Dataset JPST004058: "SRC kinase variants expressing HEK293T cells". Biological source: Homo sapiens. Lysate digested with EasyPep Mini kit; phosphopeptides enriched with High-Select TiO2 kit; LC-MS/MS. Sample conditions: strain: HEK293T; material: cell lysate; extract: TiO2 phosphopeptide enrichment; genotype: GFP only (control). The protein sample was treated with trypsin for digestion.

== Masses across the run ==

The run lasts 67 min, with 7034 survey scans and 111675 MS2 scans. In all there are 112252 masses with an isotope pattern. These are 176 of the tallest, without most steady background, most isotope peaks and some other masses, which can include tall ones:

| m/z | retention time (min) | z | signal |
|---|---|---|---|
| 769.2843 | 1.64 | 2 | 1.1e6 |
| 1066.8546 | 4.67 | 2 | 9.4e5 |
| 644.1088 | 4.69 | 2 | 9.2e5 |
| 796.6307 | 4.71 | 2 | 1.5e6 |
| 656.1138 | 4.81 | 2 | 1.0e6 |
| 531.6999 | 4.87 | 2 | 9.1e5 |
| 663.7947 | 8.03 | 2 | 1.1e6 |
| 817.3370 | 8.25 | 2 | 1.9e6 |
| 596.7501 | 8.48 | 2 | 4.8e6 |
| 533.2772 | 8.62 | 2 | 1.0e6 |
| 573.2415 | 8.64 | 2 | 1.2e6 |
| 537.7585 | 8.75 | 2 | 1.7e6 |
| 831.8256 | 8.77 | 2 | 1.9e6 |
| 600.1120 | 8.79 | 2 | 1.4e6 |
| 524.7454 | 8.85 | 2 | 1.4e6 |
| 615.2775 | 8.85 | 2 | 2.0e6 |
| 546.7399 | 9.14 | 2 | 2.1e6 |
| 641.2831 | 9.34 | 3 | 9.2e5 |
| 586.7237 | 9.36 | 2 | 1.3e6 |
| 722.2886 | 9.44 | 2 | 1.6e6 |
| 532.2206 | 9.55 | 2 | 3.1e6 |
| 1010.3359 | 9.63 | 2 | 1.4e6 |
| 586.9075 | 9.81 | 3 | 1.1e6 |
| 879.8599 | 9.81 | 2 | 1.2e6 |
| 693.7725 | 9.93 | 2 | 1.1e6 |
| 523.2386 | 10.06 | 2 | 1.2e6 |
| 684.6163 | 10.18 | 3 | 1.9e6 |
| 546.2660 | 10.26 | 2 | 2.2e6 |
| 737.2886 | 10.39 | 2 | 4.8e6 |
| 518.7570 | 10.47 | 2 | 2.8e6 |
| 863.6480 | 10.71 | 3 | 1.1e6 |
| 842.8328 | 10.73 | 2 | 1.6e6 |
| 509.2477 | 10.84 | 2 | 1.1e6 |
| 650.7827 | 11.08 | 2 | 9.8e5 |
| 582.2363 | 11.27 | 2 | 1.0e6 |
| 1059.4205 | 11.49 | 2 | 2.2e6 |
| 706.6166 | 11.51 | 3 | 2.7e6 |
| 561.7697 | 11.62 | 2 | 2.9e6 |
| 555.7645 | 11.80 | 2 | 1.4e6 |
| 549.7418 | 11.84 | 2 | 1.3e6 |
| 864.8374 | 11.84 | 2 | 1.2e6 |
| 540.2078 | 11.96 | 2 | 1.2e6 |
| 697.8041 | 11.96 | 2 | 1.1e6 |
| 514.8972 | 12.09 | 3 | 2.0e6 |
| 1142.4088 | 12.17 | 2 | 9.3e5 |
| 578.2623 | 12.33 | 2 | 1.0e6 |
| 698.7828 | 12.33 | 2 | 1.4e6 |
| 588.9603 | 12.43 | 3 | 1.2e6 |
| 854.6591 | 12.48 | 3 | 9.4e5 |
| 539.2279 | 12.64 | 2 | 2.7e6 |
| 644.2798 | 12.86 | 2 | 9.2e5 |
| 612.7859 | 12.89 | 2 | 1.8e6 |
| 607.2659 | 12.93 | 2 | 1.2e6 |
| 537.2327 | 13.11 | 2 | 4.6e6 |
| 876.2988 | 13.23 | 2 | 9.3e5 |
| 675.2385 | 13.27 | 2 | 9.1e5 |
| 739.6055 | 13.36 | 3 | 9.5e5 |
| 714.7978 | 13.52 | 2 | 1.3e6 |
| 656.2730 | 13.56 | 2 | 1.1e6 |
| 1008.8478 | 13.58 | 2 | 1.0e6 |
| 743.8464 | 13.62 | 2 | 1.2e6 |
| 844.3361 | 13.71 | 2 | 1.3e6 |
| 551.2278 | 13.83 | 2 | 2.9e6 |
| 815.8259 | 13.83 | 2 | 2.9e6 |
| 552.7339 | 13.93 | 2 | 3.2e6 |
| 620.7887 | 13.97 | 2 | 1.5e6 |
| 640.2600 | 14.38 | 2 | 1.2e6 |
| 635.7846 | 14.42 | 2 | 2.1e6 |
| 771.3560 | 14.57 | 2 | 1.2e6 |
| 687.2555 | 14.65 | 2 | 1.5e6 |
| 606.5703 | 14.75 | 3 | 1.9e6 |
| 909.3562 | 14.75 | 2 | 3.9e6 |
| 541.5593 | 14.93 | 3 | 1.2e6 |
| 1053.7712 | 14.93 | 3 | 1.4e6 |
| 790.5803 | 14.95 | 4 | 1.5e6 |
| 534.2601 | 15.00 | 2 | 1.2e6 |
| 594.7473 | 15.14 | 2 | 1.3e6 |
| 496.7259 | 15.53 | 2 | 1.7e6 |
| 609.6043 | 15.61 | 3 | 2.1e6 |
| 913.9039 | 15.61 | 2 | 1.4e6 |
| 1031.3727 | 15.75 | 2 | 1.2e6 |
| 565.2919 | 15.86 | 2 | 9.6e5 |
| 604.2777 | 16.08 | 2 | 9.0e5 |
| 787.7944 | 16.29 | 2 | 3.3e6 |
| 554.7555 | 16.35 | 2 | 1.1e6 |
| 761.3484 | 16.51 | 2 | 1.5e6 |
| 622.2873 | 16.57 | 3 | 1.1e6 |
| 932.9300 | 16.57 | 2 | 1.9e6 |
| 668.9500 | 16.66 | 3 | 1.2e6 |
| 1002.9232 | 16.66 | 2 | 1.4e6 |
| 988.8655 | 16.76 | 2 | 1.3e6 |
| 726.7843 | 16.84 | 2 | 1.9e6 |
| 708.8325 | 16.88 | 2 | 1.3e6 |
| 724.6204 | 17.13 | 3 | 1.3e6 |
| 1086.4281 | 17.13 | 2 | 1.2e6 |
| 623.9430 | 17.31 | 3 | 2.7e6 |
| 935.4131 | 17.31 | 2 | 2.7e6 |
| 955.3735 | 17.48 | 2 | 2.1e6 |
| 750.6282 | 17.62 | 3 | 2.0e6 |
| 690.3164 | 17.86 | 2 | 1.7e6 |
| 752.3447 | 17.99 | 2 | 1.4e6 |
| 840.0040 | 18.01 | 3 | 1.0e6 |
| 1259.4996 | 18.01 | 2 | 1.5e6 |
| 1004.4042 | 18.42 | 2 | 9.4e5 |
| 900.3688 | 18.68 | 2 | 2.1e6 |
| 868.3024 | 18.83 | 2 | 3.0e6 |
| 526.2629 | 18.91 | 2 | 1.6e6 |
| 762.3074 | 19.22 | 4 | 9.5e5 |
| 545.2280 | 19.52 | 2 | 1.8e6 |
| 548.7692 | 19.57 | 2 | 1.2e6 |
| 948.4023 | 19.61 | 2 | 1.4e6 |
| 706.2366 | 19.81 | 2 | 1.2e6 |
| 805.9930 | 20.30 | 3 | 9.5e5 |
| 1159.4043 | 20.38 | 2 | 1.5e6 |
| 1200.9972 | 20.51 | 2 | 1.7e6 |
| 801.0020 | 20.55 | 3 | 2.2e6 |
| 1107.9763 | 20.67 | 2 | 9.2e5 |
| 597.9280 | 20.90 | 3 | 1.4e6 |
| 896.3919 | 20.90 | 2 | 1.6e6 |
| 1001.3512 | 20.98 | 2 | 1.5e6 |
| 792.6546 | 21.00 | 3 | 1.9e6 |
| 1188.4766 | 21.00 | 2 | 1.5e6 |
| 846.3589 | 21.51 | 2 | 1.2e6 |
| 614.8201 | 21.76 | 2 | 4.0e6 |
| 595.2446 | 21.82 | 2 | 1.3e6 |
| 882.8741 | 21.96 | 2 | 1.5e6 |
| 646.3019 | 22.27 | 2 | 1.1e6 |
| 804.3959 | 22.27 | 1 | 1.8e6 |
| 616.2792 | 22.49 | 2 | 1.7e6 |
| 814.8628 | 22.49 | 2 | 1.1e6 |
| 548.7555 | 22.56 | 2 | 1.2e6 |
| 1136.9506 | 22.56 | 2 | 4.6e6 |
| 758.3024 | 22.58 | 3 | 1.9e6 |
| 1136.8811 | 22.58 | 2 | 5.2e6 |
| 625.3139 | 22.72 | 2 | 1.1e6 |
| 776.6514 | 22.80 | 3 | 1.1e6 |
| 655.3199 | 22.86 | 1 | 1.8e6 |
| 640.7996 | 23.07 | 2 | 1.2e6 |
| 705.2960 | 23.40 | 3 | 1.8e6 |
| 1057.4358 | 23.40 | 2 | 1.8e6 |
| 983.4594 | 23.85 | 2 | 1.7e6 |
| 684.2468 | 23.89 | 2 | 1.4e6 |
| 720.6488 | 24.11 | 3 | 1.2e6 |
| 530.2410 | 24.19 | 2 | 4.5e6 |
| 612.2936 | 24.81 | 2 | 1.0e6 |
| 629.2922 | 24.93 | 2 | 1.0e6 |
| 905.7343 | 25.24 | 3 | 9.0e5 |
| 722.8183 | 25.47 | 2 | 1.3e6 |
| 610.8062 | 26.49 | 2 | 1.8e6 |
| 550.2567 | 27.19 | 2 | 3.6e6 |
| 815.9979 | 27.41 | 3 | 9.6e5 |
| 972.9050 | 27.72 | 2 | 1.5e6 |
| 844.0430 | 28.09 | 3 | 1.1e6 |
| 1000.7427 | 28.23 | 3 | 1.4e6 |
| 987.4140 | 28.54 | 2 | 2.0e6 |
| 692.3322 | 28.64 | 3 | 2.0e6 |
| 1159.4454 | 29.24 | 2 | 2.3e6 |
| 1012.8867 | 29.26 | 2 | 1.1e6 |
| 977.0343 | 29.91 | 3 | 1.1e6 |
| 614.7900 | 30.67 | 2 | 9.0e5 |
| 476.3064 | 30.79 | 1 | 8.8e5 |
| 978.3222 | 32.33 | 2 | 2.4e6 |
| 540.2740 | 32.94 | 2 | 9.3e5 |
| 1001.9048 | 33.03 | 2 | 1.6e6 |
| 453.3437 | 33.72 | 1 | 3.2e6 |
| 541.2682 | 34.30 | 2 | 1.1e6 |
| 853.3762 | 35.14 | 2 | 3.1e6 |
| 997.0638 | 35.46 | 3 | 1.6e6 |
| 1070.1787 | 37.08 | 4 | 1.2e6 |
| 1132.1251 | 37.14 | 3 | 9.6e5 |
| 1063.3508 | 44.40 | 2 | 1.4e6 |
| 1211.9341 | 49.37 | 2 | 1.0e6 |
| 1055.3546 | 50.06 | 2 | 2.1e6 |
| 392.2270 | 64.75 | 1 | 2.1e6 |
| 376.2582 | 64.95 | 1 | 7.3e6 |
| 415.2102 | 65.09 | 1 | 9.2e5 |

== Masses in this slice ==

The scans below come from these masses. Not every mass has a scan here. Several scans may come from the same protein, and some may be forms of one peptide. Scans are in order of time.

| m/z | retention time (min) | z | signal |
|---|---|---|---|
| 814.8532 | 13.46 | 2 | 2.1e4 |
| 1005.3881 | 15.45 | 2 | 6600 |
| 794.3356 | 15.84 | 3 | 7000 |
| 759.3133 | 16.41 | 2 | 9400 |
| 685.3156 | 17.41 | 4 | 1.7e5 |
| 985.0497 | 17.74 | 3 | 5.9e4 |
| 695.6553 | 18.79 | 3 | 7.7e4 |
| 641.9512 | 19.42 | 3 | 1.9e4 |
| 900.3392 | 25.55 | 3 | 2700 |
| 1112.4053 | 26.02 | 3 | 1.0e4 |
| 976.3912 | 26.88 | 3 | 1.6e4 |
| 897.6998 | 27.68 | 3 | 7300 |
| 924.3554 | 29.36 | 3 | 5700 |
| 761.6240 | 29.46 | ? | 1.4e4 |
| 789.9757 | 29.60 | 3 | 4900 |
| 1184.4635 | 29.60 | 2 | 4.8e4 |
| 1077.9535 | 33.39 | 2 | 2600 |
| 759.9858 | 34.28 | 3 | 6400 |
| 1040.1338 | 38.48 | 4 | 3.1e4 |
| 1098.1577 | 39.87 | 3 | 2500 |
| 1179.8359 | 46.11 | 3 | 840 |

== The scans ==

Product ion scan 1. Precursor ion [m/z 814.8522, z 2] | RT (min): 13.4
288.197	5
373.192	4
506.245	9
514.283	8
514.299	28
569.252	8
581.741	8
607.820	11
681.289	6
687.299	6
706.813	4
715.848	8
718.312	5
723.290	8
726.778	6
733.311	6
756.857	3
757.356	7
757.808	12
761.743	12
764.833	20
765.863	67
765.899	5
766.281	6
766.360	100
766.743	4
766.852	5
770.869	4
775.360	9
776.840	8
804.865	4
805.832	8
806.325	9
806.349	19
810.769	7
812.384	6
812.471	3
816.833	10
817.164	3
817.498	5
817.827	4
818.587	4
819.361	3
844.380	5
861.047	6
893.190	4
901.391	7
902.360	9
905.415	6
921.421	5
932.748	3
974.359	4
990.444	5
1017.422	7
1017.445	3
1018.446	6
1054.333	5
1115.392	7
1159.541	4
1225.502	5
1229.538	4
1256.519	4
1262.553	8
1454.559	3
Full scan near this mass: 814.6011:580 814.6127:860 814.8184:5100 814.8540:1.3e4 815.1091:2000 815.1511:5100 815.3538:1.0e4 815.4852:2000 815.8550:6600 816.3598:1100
Peptide matches: {"RTDANESSSS[+79.9663]PEIR": "65%", "RTDANES[+79.9663]SSSPEIR": "10%", "RTDANESS[+79.9663]SSPEIR": "10%"}
These differ only in where the modification sits.
Fragment annotation (first sequence): 288.197 = y2+; 514.299 = y4+; 681.289 = y5+; 687.299 = b6+; 765.863 = parent-H3PO4++; 766.360 = parent-H3PO4++ isotope; 805.832 = parent-H2O++; 806.325 = parent-NH3++; 1017.422 = b10-H3PO4+; 1115.392 = b10+; 1256.519 = y11+; 1454.559 = b13+

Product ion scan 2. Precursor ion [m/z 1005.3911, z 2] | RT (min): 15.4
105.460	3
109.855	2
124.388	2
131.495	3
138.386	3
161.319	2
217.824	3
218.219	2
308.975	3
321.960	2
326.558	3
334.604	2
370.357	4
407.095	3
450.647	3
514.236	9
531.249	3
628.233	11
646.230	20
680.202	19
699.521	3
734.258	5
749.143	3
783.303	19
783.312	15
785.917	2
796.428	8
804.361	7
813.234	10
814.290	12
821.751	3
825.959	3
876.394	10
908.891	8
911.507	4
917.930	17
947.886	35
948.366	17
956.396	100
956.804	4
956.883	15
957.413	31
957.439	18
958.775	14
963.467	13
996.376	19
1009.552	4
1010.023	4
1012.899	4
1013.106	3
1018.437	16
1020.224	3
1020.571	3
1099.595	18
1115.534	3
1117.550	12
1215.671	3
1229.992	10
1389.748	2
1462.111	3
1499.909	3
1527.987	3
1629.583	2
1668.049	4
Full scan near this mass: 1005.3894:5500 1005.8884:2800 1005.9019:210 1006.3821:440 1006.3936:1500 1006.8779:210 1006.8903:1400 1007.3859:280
Peptide matches: {"DVDDGSGS[+79.9663]PHSPHQLSS[+79.9663]K": "30%", "DVDDGSGS[+79.9663]PHSPHQLS[+79.9663]SK": "15%", "DVDDGSGSPHS[+79.9663]PHQLSS[+79.9663]K": "10%", "DVDDGS[+79.9663]GSPHSPHQLSS[+79.9663]K": "10%"}
These differ only in where the modification sits.
Fragment annotation (first sequence): 514.236 = y4+; 628.233 = b7-H2O+; 646.230 = b7+; 783.312 = y14++; 813.234 = b8+; 876.394 = y7+; 947.886 = y17++; 956.396 = parent-H3PO4++; 996.376 = parent-H2O++

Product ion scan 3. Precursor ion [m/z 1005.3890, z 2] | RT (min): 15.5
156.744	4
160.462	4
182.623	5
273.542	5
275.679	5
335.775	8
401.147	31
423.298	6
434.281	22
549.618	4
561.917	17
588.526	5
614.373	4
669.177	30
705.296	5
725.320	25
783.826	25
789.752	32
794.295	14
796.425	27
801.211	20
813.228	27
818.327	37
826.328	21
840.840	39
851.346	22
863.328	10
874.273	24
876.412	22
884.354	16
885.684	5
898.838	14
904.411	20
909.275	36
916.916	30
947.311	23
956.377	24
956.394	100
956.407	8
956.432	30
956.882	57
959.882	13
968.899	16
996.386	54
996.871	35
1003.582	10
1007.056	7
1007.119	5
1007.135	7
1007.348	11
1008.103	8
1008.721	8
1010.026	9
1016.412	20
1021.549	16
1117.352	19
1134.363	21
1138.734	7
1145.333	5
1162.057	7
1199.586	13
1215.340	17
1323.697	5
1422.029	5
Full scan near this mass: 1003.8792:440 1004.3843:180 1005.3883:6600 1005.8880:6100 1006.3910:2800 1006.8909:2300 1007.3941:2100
Peptide matches: {"DVDDGSGS[+79.9663]PHSPHQLSS[+79.9663]K": "15%", "DVDDGSGSPHS[+79.9663]PHQLSS[+79.9663]K": "15%", "DVDDGS[+79.9663]GSPHSPHQLSS[+79.9663]K": "10%", "DVDDGSGS[+79.9663]PHSPHQLS[+79.9663]SK": "5%"}
These differ only in where the modification sits.
Fragment annotation (first sequence): 401.147 = y3+; 813.228 = b8+; 840.840 = y15++; 876.412 = y7+; 956.394 = parent-H3PO4++; 996.386 = parent-H2O++; 996.871 = parent-NH3++; 1134.363 = b11+

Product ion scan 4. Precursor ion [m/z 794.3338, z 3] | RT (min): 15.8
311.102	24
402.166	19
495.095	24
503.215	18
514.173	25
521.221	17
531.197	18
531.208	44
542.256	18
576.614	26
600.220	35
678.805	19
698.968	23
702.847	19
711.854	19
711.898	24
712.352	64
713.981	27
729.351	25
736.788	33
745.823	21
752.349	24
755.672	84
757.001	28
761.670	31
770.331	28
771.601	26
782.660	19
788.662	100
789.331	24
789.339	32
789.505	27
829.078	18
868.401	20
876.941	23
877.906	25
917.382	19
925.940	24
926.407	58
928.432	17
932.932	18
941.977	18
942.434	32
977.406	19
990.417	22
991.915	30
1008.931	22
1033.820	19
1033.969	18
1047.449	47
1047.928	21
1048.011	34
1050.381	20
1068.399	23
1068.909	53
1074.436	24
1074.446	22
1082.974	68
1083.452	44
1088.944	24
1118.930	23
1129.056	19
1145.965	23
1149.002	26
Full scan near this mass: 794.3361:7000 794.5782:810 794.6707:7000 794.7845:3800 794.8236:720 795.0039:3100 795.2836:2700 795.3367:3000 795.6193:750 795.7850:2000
Peptide matches: {"TDANESSSS[+79.9663]PEIRDQHADDVK": "35%", "TDANESS[+79.9663]SSPEIRDQHADDVK": "20%", "TDANES[+79.9663]SSSPEIRDQHADDVK": "15%", "TDANESSS[+79.9663]SPEIRDQHADDVK": "15%"}
These differ only in where the modification sits.
Fragment annotation (first sequence): 402.166 = b4+; 503.215 = a5+; 514.173 = b5-NH3+; 531.208 = b5+; 542.256 = y9++; 600.220 = b6-H2O+; 678.805 = b13-H3PO4++; 702.847 = y12-H2O++; 711.854 = y12++; 761.670 = parent-H3PO4+++; 788.662 = parent-NH3+++; 917.382 = y16-NH3++; 990.417 = y17++; 1033.969 = y19-H3PO4++; 1047.449 = y18++; 1068.399 = b19++; 1068.909 = b19++ isotope; 1074.446 = y19-NH3++; 1082.974 = y19++

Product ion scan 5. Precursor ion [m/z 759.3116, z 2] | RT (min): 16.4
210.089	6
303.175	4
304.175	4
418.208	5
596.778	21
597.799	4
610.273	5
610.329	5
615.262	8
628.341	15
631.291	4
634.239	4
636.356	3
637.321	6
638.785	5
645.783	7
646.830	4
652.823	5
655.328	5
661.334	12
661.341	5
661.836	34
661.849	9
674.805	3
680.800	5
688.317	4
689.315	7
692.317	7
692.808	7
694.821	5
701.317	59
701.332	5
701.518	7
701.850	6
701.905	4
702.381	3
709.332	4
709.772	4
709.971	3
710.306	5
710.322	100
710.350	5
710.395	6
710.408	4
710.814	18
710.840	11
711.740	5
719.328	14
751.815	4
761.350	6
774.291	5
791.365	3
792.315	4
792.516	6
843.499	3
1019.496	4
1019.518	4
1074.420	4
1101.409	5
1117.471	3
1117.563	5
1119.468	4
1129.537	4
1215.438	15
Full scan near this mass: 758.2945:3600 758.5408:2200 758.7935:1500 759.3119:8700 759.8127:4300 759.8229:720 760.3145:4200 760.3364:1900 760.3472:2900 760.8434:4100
Peptide matches: {"ASS[+79.9663]SGPRS[+79.9663]PLDQR": "90%"}
Fragment annotation: 303.175 = y2+; 418.208 = y3+; 596.778 = y10++; 610.329 = y5-H2O+; 628.341 = y5+; 631.291 = y11-H3PO4++; 674.805 = y12-H3PO4++; 710.322 = parent-H3PO4++; 792.315 = b8-H3PO4+; 1117.471 = b11-H3PO4+; 1215.438 = b11+

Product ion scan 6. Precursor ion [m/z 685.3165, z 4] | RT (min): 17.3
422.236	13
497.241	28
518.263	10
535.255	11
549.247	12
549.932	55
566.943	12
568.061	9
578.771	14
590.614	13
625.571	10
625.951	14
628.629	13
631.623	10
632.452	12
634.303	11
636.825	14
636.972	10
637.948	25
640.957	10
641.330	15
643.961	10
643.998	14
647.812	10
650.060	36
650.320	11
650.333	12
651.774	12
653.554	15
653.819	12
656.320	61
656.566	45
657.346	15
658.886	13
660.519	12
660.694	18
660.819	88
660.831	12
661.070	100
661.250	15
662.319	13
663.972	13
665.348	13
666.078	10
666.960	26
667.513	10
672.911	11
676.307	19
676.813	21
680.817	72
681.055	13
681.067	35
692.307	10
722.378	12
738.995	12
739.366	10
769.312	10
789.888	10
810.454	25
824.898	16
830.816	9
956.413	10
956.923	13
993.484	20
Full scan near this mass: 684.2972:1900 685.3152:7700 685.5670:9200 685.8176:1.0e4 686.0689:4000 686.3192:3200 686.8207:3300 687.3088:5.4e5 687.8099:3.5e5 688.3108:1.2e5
Peptide matches: {"ERPVQSLKTS[+79.9663]RDTS[+79.9663]PSSGSAVSSSK": "45%", "ERPVQSLKT[+79.9663]SRDTS[+79.9663]PSSGSAVSSSK": "25%", "ERPVQS[+79.9663]LKTSRDTS[+79.9663]PSSGSAVSSSK": "10%"}
These differ only in where the modification sits.
Fragment annotation (first sequence): 497.241 = y11++; 643.961 = b16+++; 660.819 = parent-H3PO4++++; 661.070 = parent-H3PO4++++ isotope; 665.348 = y7+; 680.817 = parent-H2O++++; 681.055 = parent-NH3++++; 681.067 = parent-H2O++++ isotope; 722.378 = y8+; 739.366 = b12++; 789.888 = b13++; 810.454 = b7+; 956.413 = b16-H2O++; 956.923 = b16-NH3++; 993.484 = y11+

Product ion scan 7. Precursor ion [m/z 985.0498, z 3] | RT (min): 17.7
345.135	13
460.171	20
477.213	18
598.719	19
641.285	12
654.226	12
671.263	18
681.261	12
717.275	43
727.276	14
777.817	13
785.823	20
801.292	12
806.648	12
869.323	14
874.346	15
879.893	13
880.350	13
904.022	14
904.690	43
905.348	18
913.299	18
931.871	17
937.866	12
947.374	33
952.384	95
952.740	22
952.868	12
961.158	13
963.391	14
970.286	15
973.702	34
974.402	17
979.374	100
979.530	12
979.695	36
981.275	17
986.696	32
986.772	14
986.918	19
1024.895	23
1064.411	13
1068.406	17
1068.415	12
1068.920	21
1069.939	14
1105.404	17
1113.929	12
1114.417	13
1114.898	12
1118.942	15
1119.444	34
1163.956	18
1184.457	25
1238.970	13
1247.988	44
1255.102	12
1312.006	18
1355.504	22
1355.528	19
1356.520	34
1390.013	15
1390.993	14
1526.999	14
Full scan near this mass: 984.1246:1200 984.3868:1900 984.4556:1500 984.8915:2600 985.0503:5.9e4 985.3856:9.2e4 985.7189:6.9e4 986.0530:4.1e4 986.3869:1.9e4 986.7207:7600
Peptide matches: {"DQSEQETSDADQHVTSNAS[+79.9663]DSESSYR": "40%", "DQSEQETSDADQHVTS[+79.9663]NASDSESSYR": "20%", "DQSEQETSDADQHVTSNASDS[+79.9663]ESSYR": "20%", "DQSEQETSDADQHVT[+79.9663]SNASDSESSYR": "5%"}
These differ only in where the modification sits.
Fragment annotation (first sequence): 460.171 = b4+; 641.285 = y5+; 717.275 = b6+; 727.276 = b13-H2O++; 785.823 = b14++; 801.292 = b7-NH3+; 874.346 = y15++; 904.022 = y24+++; 905.348 = b8+; 931.871 = y16++; 952.384 = parent-H3PO4+++; 963.391 = b18-H2O++; 979.374 = parent-NH3+++; 1024.895 = y18++; 1064.411 = b20-H3PO4++; 1068.415 = y19++; 1068.920 = y19++ isotope; 1069.939 = y20-H3PO4++; 1118.942 = y20++; 1119.444 = y20++ isotope; 1238.970 = y22-NH3++; 1312.006 = y23++; 1355.528 = y24++; 1390.013 = b25++

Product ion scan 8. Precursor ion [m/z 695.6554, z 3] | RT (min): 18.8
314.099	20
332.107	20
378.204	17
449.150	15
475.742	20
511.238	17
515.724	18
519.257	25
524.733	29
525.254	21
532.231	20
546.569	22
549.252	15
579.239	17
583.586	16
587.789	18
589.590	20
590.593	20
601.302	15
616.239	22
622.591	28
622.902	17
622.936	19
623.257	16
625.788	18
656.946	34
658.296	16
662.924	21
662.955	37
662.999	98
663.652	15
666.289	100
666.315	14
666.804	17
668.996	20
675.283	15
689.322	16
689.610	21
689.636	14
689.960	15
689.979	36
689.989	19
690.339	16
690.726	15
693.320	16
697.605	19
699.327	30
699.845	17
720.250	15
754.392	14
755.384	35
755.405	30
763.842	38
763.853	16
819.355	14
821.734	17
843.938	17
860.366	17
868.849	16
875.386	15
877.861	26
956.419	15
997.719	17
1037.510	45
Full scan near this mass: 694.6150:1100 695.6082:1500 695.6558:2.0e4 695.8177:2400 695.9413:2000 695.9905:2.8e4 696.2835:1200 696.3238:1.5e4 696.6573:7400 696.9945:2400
Peptide matches: {"RDGPGLERS[+79.9663]PGEPGGAAPER": "60%"}
Fragment annotation: 475.742 = b9-H3PO4++; 515.724 = b9-H2O++; 519.257 = y11++; 524.733 = b9++; 662.999 = parent-H3PO4+++; 666.289 = b12++; 689.979 = parent-NH3+++; 754.392 = y8+; 956.419 = y19-NH3++; 1037.510 = y11+

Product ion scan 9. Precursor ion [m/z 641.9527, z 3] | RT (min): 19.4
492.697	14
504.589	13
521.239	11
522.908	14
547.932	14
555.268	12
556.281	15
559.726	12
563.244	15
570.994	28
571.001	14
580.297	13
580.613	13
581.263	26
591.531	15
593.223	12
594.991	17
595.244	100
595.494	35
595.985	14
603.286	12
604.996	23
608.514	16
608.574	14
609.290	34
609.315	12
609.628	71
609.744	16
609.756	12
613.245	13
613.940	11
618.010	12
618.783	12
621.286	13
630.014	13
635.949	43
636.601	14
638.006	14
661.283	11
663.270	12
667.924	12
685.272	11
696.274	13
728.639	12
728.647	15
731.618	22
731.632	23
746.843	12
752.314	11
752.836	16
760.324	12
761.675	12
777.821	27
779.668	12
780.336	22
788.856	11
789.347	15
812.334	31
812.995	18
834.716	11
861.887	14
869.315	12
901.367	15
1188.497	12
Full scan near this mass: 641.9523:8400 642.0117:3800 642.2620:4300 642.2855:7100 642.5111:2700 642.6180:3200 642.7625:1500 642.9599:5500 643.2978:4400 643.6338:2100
Peptide matches: {"S[+79.9663]PYGSRSPFEHSVEHK": "25%", "SPYGSRS[+79.9663]PFEHSVEHK": "20%", "SPYGS[+79.9663]RSPFEHSVEHK": "5%"}
These differ only in where the modification sits.
Fragment annotation (first sequence): 555.268 = y9++; 609.290 = parent-H3PO4+++; 609.628 = parent-H3PO4+++ isotope; 635.949 = parent-H2O+++; 663.270 = b11++; 812.334 = b14-NH3++

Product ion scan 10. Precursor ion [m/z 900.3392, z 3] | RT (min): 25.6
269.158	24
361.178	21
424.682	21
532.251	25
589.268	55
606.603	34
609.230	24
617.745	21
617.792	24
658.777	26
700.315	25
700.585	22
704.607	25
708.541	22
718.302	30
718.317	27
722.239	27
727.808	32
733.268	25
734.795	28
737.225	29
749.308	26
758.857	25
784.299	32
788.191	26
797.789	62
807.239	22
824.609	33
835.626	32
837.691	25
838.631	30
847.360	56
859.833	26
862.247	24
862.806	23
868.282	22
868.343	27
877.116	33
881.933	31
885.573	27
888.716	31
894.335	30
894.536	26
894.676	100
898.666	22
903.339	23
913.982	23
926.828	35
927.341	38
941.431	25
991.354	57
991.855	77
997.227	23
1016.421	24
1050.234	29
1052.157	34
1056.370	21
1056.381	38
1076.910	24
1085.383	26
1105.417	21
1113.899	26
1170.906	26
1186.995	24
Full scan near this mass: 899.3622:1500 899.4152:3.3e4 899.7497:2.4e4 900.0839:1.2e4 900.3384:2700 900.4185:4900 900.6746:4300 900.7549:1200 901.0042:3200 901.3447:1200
Peptide matches: {"KAGPLGGS[+79.9663]S[+79.9663]YEEEEEEEEGGGGGER": "45%", "KAGPLGGS[+79.9663]SY[+79.9663]EEEEEEEEGGGGGER": "20%", "KAGPLGGSS[+79.9663]Y[+79.9663]EEEEEEEEGGGGGER": "20%"}
These differ only in where the modification sits.
Fragment annotation (first sequence): 361.178 = y3+; 532.251 = y6+; 589.268 = y7+; 609.230 = y12-NH3++; 617.745 = y12++; 718.317 = y8+; 733.268 = b13++; 797.789 = b14++; 847.360 = y9+; 894.335 = parent-H2O+++; 894.676 = parent-NH3+++; 926.828 = b16++; 927.341 = y17-H3PO4++; 991.354 = b17++; 991.855 = b17++ isotope

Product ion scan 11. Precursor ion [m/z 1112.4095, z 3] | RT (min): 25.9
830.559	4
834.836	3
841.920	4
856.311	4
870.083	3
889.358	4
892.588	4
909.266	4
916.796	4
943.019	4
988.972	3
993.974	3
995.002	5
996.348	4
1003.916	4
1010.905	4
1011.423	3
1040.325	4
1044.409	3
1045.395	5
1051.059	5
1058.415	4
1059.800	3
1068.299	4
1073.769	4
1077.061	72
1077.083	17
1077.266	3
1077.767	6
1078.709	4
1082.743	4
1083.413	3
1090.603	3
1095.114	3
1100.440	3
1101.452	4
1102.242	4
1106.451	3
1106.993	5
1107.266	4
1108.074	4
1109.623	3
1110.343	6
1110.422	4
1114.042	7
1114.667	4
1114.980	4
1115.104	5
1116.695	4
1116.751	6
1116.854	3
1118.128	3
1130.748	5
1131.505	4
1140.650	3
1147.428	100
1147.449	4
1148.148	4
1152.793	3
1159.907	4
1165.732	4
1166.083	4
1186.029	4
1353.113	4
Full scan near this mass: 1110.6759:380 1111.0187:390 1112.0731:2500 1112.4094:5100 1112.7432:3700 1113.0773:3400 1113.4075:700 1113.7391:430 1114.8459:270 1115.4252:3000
Peptide matches: none found

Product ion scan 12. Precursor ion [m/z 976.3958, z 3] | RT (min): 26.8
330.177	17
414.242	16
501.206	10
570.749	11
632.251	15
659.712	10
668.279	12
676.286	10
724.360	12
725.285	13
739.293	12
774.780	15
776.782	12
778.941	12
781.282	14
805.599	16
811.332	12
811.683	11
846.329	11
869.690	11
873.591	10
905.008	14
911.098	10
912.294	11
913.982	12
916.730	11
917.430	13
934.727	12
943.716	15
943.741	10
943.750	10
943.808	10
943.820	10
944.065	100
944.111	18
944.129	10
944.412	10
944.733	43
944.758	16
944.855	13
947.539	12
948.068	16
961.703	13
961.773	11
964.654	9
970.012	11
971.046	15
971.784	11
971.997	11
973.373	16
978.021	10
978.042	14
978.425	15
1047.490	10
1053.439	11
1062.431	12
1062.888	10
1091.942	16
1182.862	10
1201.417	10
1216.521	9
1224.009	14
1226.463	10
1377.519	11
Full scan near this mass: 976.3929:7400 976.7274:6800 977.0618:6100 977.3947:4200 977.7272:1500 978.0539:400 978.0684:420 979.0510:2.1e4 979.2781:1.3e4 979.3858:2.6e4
Peptide matches: {"RGAAS[+79.9663]QARGS[+79.9663]DSEDGEFEIQAEDDAR": "25%", "RGAASQARGS[+79.9663]DS[+79.9663]EDGEFEIQAEDDAR": "15%", "RGAAS[+79.9663]QARGSDS[+79.9663]EDGEFEIQAEDDAR": "15%"}
These differ only in where the modification sits.
Fragment annotation (first sequence): 668.279 = b13-H3PO4++; 676.286 = y6+; 739.293 = y13-NH3++; 774.780 = b14++; 917.430 = y8+; 943.716 = parent-H3PO4+++; 1226.463 = b22++; 1377.519 = y25-NH3++

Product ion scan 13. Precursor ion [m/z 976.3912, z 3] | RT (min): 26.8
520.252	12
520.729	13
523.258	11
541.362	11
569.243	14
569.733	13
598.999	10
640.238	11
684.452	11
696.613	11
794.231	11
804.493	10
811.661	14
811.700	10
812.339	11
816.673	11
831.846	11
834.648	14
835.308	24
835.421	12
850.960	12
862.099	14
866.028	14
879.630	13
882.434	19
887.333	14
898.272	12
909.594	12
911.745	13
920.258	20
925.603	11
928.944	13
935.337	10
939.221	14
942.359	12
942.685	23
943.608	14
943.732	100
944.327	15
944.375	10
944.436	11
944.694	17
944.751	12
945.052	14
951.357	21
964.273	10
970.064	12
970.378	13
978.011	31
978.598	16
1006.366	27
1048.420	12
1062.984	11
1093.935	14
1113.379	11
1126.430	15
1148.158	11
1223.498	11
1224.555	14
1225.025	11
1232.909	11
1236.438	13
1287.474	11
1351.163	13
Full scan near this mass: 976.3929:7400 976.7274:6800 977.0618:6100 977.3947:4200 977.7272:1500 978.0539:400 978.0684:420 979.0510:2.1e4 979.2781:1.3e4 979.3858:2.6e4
Peptide matches: {"RGAAS[+79.9663]QARGSDS[+79.9663]EDGEFEIQAEDDAR": "40%", "RGAASQARGS[+79.9663]DS[+79.9663]EDGEFEIQAEDDAR": "20%"}
These differ only in where the modification sits.
Fragment annotation (first sequence): 520.252 = b11-H3PO4++; 569.243 = b11++; 812.339 = y14++; 887.333 = y15-NH3++; 943.732 = parent-H3PO4+++; 970.378 = parent-H2O+++; 1126.430 = b20++; 1287.474 = b12-NH3+

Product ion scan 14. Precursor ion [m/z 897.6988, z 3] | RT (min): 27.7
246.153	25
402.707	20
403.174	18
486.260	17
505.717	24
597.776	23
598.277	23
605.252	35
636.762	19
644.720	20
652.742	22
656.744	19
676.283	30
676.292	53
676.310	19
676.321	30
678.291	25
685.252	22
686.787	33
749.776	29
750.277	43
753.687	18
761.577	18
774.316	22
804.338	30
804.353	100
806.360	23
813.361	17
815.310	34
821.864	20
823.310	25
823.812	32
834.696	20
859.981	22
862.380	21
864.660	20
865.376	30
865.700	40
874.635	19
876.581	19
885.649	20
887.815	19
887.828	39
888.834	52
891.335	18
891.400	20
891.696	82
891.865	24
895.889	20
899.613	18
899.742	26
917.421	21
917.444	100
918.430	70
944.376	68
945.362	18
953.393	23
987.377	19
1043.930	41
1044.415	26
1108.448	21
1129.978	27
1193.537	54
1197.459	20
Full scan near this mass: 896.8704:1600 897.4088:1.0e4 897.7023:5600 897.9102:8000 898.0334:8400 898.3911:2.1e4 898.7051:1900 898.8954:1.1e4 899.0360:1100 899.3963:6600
Peptide matches: {"GAAS[+79.9663]QARGSDSEDGEFEIQAEDDAR": "50%", "GAASQARGS[+79.9663]DSEDGEFEIQAEDDAR": "30%", "GAASQARGSDS[+79.9663]EDGEFEIQAEDDAR": "10%"}
These differ only in where the modification sits.
Fragment annotation (first sequence): 246.153 = y2+; 605.252 = y5+; 656.744 = b13++; 676.292 = y6+; 685.252 = b14++; 749.776 = b15++; 750.277 = b15++ isotope; 774.316 = b16-H3PO4++; 804.353 = y7+; 823.310 = b16++; 823.812 = b16++ isotope; 887.828 = b17++; 891.696 = parent-H2O+++; 917.421 = y8+; 944.376 = b18++; 1043.930 = b20++; 1108.448 = b21++; 1193.537 = y10+; 1197.459 = b12+

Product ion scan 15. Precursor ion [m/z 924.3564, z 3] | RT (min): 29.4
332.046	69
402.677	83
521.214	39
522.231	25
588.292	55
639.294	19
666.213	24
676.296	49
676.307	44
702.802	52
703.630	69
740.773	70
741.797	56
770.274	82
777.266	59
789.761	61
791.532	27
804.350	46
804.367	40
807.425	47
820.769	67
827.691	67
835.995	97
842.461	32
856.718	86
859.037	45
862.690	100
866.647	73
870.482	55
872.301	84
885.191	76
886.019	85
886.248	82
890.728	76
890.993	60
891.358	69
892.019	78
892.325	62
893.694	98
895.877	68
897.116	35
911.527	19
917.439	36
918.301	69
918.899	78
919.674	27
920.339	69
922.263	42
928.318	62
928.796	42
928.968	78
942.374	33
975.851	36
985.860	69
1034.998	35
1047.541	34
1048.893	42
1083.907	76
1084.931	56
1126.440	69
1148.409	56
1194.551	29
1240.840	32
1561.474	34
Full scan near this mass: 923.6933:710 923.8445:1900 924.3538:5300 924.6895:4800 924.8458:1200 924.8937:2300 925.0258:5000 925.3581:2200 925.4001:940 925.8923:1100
Peptide matches: {"GAAS[+79.9663]QARGS[+79.9663]DSEDGEFEIQAEDDAR": "40%", "GAAS[+79.9663]QARGSDS[+79.9663]EDGEFEIQAEDDAR": "30%", "GAASQARGS[+79.9663]DS[+79.9663]EDGEFEIQAEDDAR": "20%"}
These differ only in where the modification sits.
Fragment annotation (first sequence): 402.677 = y7++; 676.296 = y6+; 740.773 = b15-H3PO4++; 789.761 = b15++; 804.350 = y7+; 917.439 = y8+; 928.318 = b9-H2O+; 975.851 = b18-NH3++; 1083.907 = b20++; 1148.409 = b21++; 1561.474 = b15-NH3+

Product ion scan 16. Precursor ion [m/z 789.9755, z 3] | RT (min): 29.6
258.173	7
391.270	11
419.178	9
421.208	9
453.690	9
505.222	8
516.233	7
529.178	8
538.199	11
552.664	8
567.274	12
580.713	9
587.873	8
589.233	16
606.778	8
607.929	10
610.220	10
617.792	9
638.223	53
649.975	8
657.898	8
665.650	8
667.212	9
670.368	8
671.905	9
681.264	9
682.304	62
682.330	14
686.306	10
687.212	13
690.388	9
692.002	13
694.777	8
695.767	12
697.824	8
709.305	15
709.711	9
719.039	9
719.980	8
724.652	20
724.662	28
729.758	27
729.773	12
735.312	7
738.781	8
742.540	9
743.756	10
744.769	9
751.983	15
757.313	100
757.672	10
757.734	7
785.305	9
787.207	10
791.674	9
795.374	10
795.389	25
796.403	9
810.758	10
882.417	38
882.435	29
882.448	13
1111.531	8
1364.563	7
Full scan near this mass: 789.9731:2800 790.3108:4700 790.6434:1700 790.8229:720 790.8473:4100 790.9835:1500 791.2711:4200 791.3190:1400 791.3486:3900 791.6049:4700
Peptide matches: {"RTGS[+79.9663]NIS[+79.9663]GASS[+79.9663]DISLDEQYK": "35%", "RTGS[+79.9663]NIS[+79.9663]GAS[+79.9663]SDISLDEQYK": "30%", "RT[+79.9663]GSNIS[+79.9663]GASS[+79.9663]DISLDEQYK": "10%", "RT[+79.9663]GSNIS[+79.9663]GAS[+79.9663]SDISLDEQYK": "10%"}
These differ only in where the modification sits.
Fragment annotation (first sequence): 421.208 = y3-NH3+; 567.274 = y4+; 580.713 = b11-H3PO4++; 638.223 = b12-H3PO4++; 682.304 = y5+; 687.212 = b12++; 697.824 = y13-H3PO4++; 709.305 = b6+; 743.756 = b13++; 757.313 = parent-H3PO4+++; 795.389 = y6+; 882.417 = y7+; 1364.563 = y11+

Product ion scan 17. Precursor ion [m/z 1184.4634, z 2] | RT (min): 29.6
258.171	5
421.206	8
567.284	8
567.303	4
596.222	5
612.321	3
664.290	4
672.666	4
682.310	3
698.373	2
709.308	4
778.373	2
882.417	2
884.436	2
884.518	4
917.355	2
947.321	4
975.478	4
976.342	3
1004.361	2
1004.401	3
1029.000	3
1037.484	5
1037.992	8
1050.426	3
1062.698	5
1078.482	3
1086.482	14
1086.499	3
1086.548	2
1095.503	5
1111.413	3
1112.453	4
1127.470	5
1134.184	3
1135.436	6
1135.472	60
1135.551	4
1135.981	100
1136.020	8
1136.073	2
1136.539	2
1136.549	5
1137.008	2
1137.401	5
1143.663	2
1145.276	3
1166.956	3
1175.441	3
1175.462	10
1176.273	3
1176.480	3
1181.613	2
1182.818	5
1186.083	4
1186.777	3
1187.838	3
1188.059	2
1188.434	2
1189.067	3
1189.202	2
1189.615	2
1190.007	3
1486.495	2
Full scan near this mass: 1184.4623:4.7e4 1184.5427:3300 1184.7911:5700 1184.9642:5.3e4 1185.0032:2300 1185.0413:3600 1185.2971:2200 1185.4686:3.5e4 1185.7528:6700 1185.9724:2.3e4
Peptide matches: {"RTGS[+79.9663]NIS[+79.9663]GASS[+79.9663]DISLDEQYK": "25%", "RT[+79.9663]GSNIS[+79.9663]GASS[+79.9663]DISLDEQYK": "15%", "RTGS[+79.9663]NIS[+79.9663]GAS[+79.9663]SDISLDEQYK": "10%", "RTGS[+79.9663]NISGAS[+79.9663]S[+79.9663]DISLDEQYK": "5%"}
These differ only in where the modification sits.
Fragment annotation (first sequence): 421.206 = y3-NH3+; 567.284 = y4+; 596.222 = b5+; 664.290 = y5-H2O+; 682.310 = y5+; 709.308 = b6+; 778.373 = y6-NH3+; 882.417 = y7+; 1004.361 = b9+; 1111.413 = b19++; 1135.472 = parent-H3PO4++; 1135.981 = parent-H3PO4++ isotope; 1175.462 = parent-H2O++; 1486.495 = b13+

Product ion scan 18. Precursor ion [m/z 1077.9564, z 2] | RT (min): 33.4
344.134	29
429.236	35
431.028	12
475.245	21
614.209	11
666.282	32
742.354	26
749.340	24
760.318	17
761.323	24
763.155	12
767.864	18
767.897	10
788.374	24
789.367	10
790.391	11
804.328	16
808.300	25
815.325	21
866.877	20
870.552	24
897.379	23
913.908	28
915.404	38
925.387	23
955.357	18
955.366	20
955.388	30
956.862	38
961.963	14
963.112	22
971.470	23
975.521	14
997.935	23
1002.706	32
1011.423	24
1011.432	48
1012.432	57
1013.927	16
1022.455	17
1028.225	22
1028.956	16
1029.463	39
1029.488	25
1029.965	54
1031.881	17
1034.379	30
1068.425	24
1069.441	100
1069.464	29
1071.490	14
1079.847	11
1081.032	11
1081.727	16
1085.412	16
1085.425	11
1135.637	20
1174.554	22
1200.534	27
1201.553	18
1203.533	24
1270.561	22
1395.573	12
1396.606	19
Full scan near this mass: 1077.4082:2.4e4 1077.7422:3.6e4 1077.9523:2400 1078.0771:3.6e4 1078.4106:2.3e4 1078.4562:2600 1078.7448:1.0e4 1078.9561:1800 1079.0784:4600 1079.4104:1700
Peptide matches: {"MPNEC[+57.0215]KPITES[+79.9663]PESIEVD": "90%"}
Fragment annotation: 429.236 = int. SIEV; 475.245 = y4+; 614.209 = b5-H2O+; 760.318 = b6+; 788.374 = y7+; 897.379 = b15++; 955.366 = y8+; 955.388 = y16-NH3++; 1011.432 = b17++; 1012.432 = y17++; 1028.956 = parent-H3PO4++; 1029.463 = parent-H3PO4++ isotope; 1029.965 = parent-H3PO4++ 2nd isotope; 1069.441 = parent-NH3++; 1071.490 = b9+; 1200.534 = b10+; 1395.573 = y12+

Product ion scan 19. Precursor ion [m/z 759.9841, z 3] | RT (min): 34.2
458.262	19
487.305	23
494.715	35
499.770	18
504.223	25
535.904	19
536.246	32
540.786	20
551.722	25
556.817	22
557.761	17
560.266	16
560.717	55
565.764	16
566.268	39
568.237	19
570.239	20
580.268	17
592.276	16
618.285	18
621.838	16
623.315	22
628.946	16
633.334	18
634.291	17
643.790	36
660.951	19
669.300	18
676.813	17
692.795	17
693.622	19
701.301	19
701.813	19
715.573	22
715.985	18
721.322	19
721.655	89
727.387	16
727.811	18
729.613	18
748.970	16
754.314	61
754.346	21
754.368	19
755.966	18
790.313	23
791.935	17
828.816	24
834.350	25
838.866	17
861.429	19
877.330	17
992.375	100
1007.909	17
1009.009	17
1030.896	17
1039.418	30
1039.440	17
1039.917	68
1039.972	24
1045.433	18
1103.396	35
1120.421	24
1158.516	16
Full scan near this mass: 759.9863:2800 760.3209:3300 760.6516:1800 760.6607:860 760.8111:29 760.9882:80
Peptide matches: {"SLSEIHS[+79.9663]PNIQDSS[+79.9663]FDSVR": "55%", "SLS[+79.9663]EIHSPNIQDSS[+79.9663]FDSVR": "15%", "S[+79.9663]LSEIHSPNIQDSS[+79.9663]FDSVR": "10%", "SLSEIHS[+79.9663]PNIQDS[+79.9663]SFDSVR": "5%"}
These differ only in where the modification sits.
Fragment annotation (first sequence): 551.722 = y9-H2O++; 560.717 = y9++; 623.315 = y5+; 643.790 = b11++; 692.795 = b12-NH3++; 701.301 = b12++; 754.314 = parent-NH3+++; 790.313 = y6+; 834.350 = b7+; 877.330 = y7+; 992.375 = y8+; 1030.896 = y17-NH3++; 1039.418 = y17++; 1039.917 = y17++ isotope; 1045.433 = b9+; 1103.396 = y9-NH3+; 1120.421 = y9+; 1158.516 = b10+

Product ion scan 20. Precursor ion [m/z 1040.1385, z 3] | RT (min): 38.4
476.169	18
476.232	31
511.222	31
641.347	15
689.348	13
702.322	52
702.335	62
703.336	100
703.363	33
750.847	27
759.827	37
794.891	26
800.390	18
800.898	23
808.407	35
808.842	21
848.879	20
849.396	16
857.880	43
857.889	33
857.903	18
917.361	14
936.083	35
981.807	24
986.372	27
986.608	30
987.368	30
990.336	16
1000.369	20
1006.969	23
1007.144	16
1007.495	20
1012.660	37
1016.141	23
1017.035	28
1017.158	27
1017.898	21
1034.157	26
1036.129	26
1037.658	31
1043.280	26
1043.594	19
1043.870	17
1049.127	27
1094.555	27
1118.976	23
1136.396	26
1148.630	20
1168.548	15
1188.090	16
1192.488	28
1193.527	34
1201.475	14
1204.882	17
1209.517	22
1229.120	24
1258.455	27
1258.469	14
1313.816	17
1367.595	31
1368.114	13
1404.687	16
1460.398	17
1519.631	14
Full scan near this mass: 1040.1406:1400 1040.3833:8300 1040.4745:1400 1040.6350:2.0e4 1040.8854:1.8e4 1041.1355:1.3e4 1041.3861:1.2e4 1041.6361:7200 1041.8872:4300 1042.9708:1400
Peptide matches: no confident match

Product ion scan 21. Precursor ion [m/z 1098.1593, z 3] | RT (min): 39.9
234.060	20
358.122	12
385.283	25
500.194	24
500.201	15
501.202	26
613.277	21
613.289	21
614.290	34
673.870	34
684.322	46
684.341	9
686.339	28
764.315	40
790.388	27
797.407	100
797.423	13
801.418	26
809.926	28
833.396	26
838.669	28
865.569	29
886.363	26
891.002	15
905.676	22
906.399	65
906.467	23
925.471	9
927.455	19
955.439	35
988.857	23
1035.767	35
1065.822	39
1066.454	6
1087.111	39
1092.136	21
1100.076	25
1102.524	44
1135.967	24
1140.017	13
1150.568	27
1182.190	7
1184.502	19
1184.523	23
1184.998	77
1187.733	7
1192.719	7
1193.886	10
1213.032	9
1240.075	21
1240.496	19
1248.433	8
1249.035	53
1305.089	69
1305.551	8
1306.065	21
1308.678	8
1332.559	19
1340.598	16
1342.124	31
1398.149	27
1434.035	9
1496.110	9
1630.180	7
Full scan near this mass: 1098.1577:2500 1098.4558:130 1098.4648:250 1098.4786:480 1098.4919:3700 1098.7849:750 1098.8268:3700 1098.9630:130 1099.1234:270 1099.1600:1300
Peptide matches: {"[+42.0106]-ADEAALALQPGGSPSAAGADREAAS[+79.9663]S[+79.9663]PAGEPLR": "65%", "[+42.0106]-ADEAALALQPGGS[+79.9663]PSAAGADREAASS[+79.9663]PAGEPLR": "10%", "[+42.0106]-ADEAALALQPGGS[+79.9663]PSAAGADREAAS[+79.9663]SPAGEPLR": "5%"}
These differ only in where the modification sits.
Fragment annotation (first sequence): 358.122 = b3+; 500.201 = b5+; 613.277 = b6+; 684.322 = b7+; 797.407 = b8+; 906.399 = y8+; 925.471 = b9+; 1092.136 = parent-H2O+++; 1135.967 = y23++; 1184.502 = y24++; 1305.089 = y26++; 1340.598 = y27++

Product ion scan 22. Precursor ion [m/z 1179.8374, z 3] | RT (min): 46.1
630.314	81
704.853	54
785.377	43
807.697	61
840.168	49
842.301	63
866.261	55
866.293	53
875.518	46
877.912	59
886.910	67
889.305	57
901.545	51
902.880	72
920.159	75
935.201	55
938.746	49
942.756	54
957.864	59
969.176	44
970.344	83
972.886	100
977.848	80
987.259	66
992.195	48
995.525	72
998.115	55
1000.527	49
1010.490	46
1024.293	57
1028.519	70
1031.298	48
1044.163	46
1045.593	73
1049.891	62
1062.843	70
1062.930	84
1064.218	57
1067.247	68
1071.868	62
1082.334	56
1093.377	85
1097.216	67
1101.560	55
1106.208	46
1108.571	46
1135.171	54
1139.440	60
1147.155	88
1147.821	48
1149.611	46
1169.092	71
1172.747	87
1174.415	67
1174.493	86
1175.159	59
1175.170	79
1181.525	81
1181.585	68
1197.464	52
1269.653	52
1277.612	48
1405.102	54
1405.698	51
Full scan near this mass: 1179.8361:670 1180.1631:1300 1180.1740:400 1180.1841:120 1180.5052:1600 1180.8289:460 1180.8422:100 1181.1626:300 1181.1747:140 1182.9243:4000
Peptide matches: {"KTPEGDAS[+79.9663]PST[+79.9663]PEENETTTTSAFTIQEYFAK": "10%", "KT[+79.9663]PEGDAS[+79.9663]PSTPEENETTTTSAFTIQEYFAK": "10%", "KTPEGDAS[+79.9663]PS[+79.9663]TPEENETTTTSAFTIQEYFAK": "5%"}
These differ only in where the modification sits.
Fragment annotation (first sequence): 785.377 = y6+; 842.301 = b15-NH3++; 1147.155 = parent-H3PO4+++; 1405.698 = y12+

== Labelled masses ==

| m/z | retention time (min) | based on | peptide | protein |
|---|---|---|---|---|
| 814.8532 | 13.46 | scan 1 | RTDANESSSS[+79.9663]PEIR (site uncertain) | L3MBTL3 |
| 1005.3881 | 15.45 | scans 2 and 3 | DVDDGSGS[+79.9663]PHSPHQLSS[+79.9663]K (only a guess) | WNK1, if the peptide is right |
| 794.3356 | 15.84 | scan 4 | TDANESSSS[+79.9663]PEIRDQHADDVK (site uncertain) | L3MBTL3 |
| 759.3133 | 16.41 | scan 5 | ASS[+79.9663]SGPRS[+79.9663]PLDQR | CHD1 |
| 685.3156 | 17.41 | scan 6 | ERPVQSLKTS[+79.9663]RDTS[+79.9663]PSSGSAVSSSK (only a guess) | PPHLN1, if the peptide is right |
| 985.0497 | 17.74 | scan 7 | DQSEQETSDADQHVTSNAS[+79.9663]DSESSYR (site uncertain) | DLG1 |
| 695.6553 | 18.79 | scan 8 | RDGPGLERS[+79.9663]PGEPGGAAPER (uncertain) | SIRT1, if the peptide is right |
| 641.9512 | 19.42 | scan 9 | S[+79.9663]PYGSRSPFEHSVEHK (only a guess) | CHD1, if the peptide is right |
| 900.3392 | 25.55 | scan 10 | KAGPLGGS[+79.9663]S[+79.9663]YEEEEEEEEGGGGGER (site uncertain) | NECTIN1 |
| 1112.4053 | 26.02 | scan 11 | unassigned | - |
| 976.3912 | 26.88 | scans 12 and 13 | RGAAS[+79.9663]QARGSDS[+79.9663]EDGEFEIQAEDDAR (only a guess) | DDX54, if the peptide is right |
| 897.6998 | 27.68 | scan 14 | GAAS[+79.9663]QARGSDSEDGEFEIQAEDDAR (site uncertain) | DDX54 |
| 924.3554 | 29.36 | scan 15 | GAAS[+79.9663]QARGS[+79.9663]DSEDGEFEIQAEDDAR (site uncertain) | DDX54 |
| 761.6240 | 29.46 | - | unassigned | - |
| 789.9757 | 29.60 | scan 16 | RTGS[+79.9663]NIS[+79.9663]GASS[+79.9663]DISLDEQYK (site uncertain) | OSBP |
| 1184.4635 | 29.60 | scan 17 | RTGS[+79.9663]NIS[+79.9663]GASS[+79.9663]DISLDEQYK (only a guess) | OSBP, if the peptide is right |
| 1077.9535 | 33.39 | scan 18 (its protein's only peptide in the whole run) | MPNEC[+57.0215]KPITES[+79.9663]PESIEVD | PRDM6 (rests on one peptide) |
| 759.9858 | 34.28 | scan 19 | SLSEIHS[+79.9663]PNIQDSS[+79.9663]FDSVR (uncertain) | SGO2, if the peptide is right |
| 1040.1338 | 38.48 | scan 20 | unassigned | - |
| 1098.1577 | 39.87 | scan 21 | [+42.0106]-ADEAALALQPGGSPSAAGADREAAS[+79.9663]S[+79.9663]PAGEPLR (uncertain) | SIRT1, if the peptide is right |
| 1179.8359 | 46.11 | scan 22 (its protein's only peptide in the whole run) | KTPEGDAS[+79.9663]PST[+79.9663]PEENETTTTSAFTIQEYFAK (only a guess) | PINX1, if the peptide is right (rests on one peptide) |

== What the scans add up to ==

- Scans 1 and 4: 2 peptides of Lethal(3)malignant brain tumor-like protein 3 (L3MBTL3, Q96JM7). These scans cover residues 616-637 of its 780 residues.